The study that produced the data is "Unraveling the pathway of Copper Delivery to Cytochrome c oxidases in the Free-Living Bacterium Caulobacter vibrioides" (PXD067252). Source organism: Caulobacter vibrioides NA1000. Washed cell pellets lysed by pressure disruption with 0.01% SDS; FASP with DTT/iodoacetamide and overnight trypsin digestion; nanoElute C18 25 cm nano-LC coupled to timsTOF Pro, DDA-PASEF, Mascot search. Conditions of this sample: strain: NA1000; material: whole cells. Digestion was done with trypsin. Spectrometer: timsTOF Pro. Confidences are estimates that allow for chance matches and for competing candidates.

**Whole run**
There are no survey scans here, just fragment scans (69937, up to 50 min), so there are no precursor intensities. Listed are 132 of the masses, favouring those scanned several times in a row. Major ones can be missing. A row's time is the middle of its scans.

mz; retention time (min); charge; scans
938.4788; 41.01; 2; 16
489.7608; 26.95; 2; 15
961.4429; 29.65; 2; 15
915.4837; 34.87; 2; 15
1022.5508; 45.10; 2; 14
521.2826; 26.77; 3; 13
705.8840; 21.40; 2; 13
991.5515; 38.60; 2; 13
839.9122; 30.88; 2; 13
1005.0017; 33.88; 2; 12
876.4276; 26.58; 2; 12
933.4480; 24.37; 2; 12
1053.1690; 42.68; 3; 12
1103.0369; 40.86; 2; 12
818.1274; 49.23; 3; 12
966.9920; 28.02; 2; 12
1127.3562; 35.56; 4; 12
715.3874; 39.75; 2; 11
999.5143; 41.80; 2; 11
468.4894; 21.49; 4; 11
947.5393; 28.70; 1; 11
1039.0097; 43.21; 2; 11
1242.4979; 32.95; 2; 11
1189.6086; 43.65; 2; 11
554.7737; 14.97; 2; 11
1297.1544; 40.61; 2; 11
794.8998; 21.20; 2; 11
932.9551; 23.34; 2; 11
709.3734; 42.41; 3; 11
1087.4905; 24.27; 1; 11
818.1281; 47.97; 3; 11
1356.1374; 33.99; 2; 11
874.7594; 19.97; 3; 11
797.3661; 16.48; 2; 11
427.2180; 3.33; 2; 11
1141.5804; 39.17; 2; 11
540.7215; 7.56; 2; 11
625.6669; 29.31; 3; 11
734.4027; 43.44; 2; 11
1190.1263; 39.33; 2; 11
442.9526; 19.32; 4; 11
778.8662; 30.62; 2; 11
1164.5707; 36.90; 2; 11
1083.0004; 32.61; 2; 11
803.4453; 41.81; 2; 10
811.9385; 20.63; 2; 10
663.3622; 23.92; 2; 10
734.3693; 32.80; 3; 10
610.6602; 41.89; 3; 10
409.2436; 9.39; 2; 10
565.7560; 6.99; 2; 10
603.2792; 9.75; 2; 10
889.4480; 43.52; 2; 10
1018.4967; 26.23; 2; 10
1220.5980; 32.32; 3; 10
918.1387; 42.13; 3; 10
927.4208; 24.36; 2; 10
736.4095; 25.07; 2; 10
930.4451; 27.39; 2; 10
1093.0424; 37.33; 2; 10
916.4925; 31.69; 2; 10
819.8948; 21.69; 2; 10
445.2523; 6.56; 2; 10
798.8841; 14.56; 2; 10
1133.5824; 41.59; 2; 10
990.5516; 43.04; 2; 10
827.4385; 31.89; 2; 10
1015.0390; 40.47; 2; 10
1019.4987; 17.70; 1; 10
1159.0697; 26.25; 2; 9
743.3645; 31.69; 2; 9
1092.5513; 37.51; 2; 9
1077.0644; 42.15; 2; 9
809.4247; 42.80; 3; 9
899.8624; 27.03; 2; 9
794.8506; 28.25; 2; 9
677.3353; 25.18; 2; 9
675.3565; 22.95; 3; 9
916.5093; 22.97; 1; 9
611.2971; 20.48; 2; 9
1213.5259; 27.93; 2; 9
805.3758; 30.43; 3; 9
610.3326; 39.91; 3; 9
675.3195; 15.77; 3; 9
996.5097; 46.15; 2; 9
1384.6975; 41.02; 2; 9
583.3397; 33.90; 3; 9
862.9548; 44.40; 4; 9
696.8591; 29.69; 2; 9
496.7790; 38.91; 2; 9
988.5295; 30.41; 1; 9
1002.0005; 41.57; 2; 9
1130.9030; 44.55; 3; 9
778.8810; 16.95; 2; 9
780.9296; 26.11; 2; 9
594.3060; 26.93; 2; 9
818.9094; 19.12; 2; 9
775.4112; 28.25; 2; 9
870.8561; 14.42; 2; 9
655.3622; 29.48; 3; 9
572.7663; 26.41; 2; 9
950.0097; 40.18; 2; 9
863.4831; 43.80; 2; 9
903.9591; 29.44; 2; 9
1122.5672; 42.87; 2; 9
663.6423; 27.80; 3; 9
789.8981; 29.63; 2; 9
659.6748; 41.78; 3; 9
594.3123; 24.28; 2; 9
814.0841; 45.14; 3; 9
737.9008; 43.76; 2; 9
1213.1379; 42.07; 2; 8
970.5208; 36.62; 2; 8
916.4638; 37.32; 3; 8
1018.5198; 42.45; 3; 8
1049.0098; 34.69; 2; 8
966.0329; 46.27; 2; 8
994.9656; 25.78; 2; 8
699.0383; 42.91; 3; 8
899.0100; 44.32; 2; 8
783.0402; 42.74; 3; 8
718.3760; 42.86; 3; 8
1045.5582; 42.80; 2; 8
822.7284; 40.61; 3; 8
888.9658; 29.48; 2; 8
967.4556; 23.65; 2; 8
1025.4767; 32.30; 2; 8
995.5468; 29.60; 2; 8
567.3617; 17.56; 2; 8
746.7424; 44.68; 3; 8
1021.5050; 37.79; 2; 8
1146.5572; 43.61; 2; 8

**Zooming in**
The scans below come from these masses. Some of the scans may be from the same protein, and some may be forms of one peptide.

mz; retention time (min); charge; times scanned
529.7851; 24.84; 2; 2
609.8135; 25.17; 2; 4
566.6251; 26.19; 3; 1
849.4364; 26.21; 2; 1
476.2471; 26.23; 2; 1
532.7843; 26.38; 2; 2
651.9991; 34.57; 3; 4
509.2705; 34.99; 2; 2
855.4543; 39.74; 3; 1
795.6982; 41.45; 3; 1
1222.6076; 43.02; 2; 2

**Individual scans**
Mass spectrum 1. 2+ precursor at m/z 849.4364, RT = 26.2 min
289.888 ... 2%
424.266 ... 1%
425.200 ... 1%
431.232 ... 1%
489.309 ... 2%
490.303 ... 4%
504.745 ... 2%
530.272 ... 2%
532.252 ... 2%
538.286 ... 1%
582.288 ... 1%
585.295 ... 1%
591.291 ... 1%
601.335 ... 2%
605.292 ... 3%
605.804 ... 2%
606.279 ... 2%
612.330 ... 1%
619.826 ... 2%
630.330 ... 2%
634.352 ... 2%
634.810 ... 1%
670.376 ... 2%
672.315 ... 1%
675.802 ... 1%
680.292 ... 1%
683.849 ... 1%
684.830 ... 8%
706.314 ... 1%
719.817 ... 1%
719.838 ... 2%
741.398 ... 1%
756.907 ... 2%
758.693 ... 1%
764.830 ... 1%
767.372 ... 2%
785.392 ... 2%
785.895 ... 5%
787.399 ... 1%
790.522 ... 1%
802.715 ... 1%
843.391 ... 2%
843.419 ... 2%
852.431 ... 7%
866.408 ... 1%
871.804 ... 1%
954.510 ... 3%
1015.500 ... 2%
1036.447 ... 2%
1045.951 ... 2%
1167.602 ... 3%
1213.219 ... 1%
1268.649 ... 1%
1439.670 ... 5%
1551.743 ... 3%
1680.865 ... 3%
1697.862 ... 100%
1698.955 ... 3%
Top hit: ADMIVVDRDGHSAALK
Probability: 0.90
Source protein: 1-acyl-sn-glycerol-3-phosphate acyltransferase (CCNA_02302, A0A0H3CA30)
Peaks accounted for:
y5: 489.309
y9: 954.510
y12++: 634.352
b5: 530.272
b9: 1015.500
b11++: 605.292
b14++: 719.838
b15: 1551.743
b13-NH3++: 675.802
b15-H2O++: 767.372

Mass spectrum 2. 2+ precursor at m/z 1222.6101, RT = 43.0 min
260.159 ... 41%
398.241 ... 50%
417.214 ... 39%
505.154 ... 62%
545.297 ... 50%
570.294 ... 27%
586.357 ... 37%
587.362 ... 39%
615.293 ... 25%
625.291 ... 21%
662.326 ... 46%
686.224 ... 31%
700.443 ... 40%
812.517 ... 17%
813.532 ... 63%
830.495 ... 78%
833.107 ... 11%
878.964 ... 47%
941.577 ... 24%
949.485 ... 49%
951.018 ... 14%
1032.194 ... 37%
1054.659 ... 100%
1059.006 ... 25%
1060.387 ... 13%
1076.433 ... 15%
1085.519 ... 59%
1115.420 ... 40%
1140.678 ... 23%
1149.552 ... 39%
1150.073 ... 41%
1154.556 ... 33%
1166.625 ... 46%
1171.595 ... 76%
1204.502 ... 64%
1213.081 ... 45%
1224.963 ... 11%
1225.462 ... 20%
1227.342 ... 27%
Top hit: KATLTALLEIDAAGGDDDEPTSIQ
Probability: 0.90
Source protein: Lon endopeptidase-related protein (CCNA_00108, A0A0H3C586)
Peaks accounted for:
y2: 260.159
y5: 545.297
y10: 1076.433
y12: 1204.502
b6: 586.357
b8: 812.517
b9: 941.577
b10: 1054.659
b23++: 1149.552

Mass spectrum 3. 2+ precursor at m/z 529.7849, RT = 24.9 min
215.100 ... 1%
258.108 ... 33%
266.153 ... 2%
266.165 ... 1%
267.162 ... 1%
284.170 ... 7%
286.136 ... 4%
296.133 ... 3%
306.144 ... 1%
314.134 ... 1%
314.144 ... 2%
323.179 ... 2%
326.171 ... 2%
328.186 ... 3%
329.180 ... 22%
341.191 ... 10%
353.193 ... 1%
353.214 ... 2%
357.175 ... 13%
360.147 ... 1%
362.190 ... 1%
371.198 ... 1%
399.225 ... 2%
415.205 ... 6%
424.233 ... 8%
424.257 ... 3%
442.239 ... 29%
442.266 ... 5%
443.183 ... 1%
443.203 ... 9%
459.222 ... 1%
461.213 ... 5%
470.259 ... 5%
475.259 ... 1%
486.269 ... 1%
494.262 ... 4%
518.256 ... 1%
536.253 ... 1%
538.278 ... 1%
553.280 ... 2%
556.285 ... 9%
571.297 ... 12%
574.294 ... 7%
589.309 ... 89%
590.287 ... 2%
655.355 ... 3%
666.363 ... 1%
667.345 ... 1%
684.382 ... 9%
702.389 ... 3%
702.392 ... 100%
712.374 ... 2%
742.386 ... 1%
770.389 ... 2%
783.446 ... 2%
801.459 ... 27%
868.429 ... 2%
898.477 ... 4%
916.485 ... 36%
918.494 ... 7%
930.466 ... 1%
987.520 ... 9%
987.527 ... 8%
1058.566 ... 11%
Top hit: AADVLFTGHK
Probability: 0.99
Source protein: DUF4112 domain-containing protein (CCNA_02461, A0A0H3CAQ1)
Peaks accounted for:
y2: 284.170
y3: 341.191
y4: 442.239
y5: 589.309
y6: 702.392
y7: 801.459
y8: 916.485
y9: 987.527
y9++: 494.262
b3: 258.108
b4: 357.175
b5: 470.259
y3-H2O: 323.179
y4-H2O: 424.233
y5-H2O: 571.297
y6-H2O: 684.382
y7-H2O: 783.446
y8-H2O: 898.477
a4: 329.180
a5: 442.266
precursor: 1058.566
internal-ADV: 286.136
internal-TGH: 296.133
internal-FTG: 306.144
internal-DVL: 328.186
internal-ADVL: 399.225
internal-FTGH: 443.203

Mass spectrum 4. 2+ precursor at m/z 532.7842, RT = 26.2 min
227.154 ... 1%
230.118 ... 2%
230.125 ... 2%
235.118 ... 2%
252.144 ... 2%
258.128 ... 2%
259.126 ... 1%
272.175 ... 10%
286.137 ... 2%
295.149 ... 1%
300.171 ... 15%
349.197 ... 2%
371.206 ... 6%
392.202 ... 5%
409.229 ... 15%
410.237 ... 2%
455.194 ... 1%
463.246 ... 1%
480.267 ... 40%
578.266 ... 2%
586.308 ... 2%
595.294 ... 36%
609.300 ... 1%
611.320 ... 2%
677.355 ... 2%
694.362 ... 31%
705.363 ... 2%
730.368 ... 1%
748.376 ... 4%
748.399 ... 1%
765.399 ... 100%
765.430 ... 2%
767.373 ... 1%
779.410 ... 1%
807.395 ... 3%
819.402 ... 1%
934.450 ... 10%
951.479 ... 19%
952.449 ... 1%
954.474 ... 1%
Top hit: IWAVDAPHR
Probability: 0.99
Source protein: Ribosomal silencing factor RsfS (rsfS, A0A0H3CCI2)
Peaks accounted for:
y3: 409.229
y4: 480.267
y5: 595.294
y6: 694.362
y7: 765.399
y8: 951.479
b2: 300.171
b3: 371.206
y2-NH3: 295.149
y3-NH3: 392.202
y4-NH3: 463.246
y5-NH3: 578.266
y7-NH3: 748.376
y8-NH3: 934.450
a2: 272.175
internal-PH: 235.118
internal-AVD: 286.137

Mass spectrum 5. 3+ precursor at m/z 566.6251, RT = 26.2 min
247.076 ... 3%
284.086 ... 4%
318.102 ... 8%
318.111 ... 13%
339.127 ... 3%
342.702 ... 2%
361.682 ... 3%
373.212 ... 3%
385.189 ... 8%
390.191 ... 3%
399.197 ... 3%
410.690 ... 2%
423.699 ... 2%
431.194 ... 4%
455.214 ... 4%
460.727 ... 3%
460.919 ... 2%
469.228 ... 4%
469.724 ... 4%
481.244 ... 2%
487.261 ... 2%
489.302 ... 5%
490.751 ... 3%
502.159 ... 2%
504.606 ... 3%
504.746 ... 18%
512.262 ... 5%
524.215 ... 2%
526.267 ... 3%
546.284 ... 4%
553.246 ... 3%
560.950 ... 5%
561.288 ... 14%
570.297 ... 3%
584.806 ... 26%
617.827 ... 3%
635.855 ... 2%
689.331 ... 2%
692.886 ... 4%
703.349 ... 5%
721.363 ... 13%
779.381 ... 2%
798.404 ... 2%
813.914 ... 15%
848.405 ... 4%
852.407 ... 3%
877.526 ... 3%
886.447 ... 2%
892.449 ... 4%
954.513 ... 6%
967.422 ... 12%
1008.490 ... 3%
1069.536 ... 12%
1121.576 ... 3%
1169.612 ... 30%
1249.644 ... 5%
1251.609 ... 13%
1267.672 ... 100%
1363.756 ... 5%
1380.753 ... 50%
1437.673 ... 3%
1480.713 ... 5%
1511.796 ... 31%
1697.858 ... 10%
Top hit: ADMIVVDRDGHSAALK
Probability: 0.99
Source protein: 1-acyl-sn-glycerol-3-phosphate acyltransferase (CCNA_02302, A0A0H3CA30)
Peaks accounted for:
y5: 489.302
y8: 798.404
y9: 954.513
y10: 1069.536
y11++: 584.806
y12: 1267.672
y13: 1380.753
y14: 1511.796
y14+++: 504.606
y15++: 813.914
b3: 318.111
b4: 431.194
y10-H2O++: 526.267
precursor-NH3+++: 560.950
precursor: 1697.858
internal-DM: 247.076

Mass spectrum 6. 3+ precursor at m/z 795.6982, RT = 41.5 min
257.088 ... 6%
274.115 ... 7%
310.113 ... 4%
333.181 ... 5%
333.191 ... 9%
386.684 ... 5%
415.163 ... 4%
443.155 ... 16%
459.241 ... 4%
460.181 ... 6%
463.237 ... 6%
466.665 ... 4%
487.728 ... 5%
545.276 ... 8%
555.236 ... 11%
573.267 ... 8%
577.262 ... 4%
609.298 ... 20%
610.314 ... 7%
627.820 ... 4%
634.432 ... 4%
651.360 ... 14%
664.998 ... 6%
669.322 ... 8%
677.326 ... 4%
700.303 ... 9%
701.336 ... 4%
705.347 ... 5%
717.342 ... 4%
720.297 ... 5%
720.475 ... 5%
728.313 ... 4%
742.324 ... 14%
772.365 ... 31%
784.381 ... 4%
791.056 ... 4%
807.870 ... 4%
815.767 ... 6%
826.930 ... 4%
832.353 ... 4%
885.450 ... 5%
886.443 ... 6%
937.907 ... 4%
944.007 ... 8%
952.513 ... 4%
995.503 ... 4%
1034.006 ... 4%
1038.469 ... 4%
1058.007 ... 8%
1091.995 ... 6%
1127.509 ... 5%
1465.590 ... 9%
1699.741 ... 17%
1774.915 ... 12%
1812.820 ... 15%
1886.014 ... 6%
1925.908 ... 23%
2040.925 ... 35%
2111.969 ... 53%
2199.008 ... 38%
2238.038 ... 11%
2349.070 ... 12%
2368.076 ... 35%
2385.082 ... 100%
Top hit: WSADLLTNHMDDTIYFEGTR
Probability: 0.99
Source protein: DUF4112 domain-containing protein (CCNA_02461, A0A0H3CAQ1)
Peaks accounted for:
y3: 333.191
y5: 609.298
y6: 772.365
y6++: 386.684
y7: 885.450
y14: 1699.741
y15: 1812.820
y16: 1925.908
y17: 2040.925
y18: 2111.969
y19: 2199.008
b2: 274.115
b4: 460.181
b5: 573.267
b12++: 700.303
b13-NH3++: 742.324
a5: 545.276
precursor: 2385.082

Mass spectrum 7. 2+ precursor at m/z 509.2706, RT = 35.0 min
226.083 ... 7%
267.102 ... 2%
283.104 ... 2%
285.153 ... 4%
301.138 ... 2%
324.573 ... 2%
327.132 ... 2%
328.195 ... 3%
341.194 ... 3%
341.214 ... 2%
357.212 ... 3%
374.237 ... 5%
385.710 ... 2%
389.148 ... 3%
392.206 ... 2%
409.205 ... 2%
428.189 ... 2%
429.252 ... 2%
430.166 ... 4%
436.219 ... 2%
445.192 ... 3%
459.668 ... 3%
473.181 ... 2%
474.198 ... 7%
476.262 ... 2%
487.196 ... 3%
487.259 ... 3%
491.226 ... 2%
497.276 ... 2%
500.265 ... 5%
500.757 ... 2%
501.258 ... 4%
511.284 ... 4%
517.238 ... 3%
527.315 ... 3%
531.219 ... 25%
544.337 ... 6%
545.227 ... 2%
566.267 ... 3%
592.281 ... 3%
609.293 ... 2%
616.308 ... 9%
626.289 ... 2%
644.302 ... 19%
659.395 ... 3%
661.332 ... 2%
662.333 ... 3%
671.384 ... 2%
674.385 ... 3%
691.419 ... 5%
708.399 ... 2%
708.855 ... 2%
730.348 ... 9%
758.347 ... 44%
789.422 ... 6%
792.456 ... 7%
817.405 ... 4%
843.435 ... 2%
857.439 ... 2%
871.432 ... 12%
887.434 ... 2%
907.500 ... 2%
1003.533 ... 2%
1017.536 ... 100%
Top hit: unidentified

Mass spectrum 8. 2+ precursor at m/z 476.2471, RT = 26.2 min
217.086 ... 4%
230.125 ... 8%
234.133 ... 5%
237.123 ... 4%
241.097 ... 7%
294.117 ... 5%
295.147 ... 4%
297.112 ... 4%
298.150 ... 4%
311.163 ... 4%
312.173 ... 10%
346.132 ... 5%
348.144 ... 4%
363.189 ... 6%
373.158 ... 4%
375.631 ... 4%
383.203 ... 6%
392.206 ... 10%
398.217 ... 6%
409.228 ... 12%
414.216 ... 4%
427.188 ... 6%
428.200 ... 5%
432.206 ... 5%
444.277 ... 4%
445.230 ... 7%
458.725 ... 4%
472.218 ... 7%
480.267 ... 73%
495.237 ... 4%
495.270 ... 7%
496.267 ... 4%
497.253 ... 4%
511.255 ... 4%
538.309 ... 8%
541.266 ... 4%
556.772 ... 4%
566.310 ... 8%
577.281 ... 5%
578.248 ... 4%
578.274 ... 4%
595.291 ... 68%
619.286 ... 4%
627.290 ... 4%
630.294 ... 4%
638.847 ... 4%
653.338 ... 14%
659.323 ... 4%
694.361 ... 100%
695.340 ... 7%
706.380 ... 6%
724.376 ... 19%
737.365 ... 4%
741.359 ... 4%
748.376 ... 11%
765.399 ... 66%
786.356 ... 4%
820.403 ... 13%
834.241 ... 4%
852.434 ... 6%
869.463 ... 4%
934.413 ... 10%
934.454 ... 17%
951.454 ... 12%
Against scan 4, the neutral mass is about 113.07 Da lighter. Shared peaks include scan 4's y3, y4, y5, y6 and y7.
Top hit: WAVDAPHR
Probability: 0.90
Source protein: Ribosomal silencing factor RsfS (rsfS, A0A0H3CCI2)
Peaks accounted for:
y3: 409.228
y4: 480.267
y5: 595.291
y5++: 298.150
y6: 694.361
y7: 765.399
y7++: 383.203
b4: 472.218
y2-NH3: 295.147
y3-NH3: 392.206
y5-H2O: 577.281
y7-NH3: 748.376
a2: 230.125

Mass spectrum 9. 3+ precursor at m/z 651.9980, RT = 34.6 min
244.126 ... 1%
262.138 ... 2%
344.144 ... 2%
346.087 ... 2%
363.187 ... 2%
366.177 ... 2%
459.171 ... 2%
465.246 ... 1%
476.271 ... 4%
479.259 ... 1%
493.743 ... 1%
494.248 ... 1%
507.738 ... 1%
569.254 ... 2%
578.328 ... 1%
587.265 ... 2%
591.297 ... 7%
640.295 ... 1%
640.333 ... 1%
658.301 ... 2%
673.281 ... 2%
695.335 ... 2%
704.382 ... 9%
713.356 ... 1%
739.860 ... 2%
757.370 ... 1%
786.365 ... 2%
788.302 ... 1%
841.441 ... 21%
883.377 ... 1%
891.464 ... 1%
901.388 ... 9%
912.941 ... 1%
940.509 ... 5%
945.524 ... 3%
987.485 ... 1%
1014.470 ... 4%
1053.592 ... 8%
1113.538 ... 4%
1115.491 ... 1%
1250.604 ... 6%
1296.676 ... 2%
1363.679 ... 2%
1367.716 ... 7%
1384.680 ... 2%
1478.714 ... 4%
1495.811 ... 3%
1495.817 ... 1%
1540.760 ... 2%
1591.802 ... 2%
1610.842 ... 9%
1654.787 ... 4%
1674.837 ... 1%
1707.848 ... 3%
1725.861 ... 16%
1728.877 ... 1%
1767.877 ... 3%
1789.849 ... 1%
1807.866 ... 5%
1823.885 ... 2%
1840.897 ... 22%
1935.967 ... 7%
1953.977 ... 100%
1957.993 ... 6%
Top hit: LDDDKAQDIVHIDLTDK
Probability: 0.99
Source protein: Ribosomal silencing factor RsfS (rsfS, A0A0H3CCI2)
Peaks accounted for:
y2: 262.138
y3: 363.187
y4: 476.271
y5: 591.297
y6: 704.382
y7: 841.441
y8: 940.509
y9: 1053.592
y11: 1296.676
y12: 1367.716
y13: 1495.811
y14: 1610.842
y15: 1725.861
y16: 1840.897
b3: 344.144
b4: 459.171
b5: 587.265
b6: 658.301
b7: 786.365
b8: 901.388
b9: 1014.470
b9++: 507.738
b10: 1113.538
b11: 1250.604
b12: 1363.679
b13: 1478.714
b13++: 739.860
b14: 1591.802
b16: 1807.866
y2-H2O: 244.126
y11-NH3++: 640.333
y15-H2O: 1707.848
b5-H2O: 569.254
b6-H2O: 640.295
b8-H2O: 883.377
b15-H2O: 1674.837
b16-H2O: 1789.849
precursor: 1953.977
internal-DDD: 346.087
internal-HID: 366.177
internal-DIVH: 465.246
internal-HIDL: 479.259

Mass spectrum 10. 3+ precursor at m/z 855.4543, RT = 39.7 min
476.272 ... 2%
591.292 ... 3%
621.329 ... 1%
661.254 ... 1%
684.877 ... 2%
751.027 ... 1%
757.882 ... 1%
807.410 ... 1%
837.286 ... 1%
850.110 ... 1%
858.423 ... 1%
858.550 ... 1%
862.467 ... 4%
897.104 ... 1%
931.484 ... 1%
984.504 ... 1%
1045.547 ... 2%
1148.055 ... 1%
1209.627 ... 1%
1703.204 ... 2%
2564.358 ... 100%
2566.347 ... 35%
Top hit: LILDRLDDDKAQDIVHIDLTDK
Probability: 0.60
Alternatives: another sequence or form (0.40)
Source protein: Ribosomal silencing factor RsfS (rsfS, A0A0H3CCI2), if the peptide is right
Peaks accounted for:
y4: 476.272
y5: 591.292
b15++: 862.467
b21++: 1209.627
precursor: 2564.358

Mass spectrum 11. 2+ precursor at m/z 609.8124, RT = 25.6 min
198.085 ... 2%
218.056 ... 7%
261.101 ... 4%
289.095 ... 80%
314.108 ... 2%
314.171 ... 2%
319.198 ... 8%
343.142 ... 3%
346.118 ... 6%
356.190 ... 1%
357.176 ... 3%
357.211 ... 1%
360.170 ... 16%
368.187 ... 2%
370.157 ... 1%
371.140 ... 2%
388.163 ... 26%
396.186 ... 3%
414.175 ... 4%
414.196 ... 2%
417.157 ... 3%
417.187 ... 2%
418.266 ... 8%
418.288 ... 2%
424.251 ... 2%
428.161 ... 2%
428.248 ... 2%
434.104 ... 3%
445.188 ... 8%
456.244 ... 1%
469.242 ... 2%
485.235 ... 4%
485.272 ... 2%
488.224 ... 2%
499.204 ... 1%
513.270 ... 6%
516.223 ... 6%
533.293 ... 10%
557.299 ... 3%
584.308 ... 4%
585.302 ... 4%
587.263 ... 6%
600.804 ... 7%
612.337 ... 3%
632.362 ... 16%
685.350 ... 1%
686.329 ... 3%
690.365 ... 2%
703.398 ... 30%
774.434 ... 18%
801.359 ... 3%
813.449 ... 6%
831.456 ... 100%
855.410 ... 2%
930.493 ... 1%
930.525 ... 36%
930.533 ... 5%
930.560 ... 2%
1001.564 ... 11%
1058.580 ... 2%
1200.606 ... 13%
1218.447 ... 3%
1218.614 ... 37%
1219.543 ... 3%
Top hit: C[Carbamidomethyl]GAVGAAVDVATK
Probability: 0.99
Source protein: carbonic anhydrase (CCNA_03687, A0A0H3CE14)
Peaks accounted for:
y3: 319.198
y4: 418.266
y5: 533.293
y6: 632.362
y7: 703.398
y8: 774.434
y9: 831.456
y10: 930.525
y11: 1001.564
y12: 1058.580
b2: 218.056
b3: 289.095
b4: 388.163
b5: 445.188
b6: 516.223
b7: 587.263
b8: 686.329
b9: 801.359
y9-H2O: 813.449
b4-H2O: 370.157
a3: 261.101
a4: 360.170
precursor-H2O++: 600.804
precursor: 1218.614
internal-VDV: 314.171
internal-AAVD: 357.176

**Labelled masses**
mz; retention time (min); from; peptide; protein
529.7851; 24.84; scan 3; AADVLFTGHK; DUF4112 domain-containing protein (A0A0H3CAQ1)
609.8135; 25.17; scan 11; C[Carbamidomethyl]GAVGAAVDVATK; carbonic anhydrase (A0A0H3CE14)
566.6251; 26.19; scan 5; ADMIVVDRDGHSAALK; 1-acyl-sn-glycerol-3-phosphate acyltransferase (A0A0H3CA30)
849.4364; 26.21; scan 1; ADMIVVDRDGHSAALK; 1-acyl-sn-glycerol-3-phosphate acyltransferase (A0A0H3CA30)
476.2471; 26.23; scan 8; WAVDAPHR; rsfS
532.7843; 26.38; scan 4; IWAVDAPHR; rsfS
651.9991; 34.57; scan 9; LDDDKAQDIVHIDLTDK; rsfS
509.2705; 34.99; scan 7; unlabelled; -
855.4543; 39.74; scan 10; LILDRLDDDKAQDIVHIDLTDK (uncertain); rsfS, if the peptide is right
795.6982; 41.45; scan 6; WSADLLTNHMDDTIYFEGTR; DUF4112 domain-containing protein (A0A0H3CAQ1)
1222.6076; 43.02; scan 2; KATLTALLEIDAAGGDDDEPTSIQ; Lon endopeptidase-related protein (A0A0H3C586)

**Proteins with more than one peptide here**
- Scans 3 and 6: 2 peptides of DUF4112 domain-containing protein (CCNA_02461, A0A0H3CAQ1). These scans cover residues 96-125 of its 154 residues.
- Scans 4, 8 and 9: 3 peptides of Ribosomal silencing factor RsfS (rsfS, A0A0H3CCI2). These scans cover residues 42-58 and 131-139 of its 143 residues. Scan 10 may belong here too.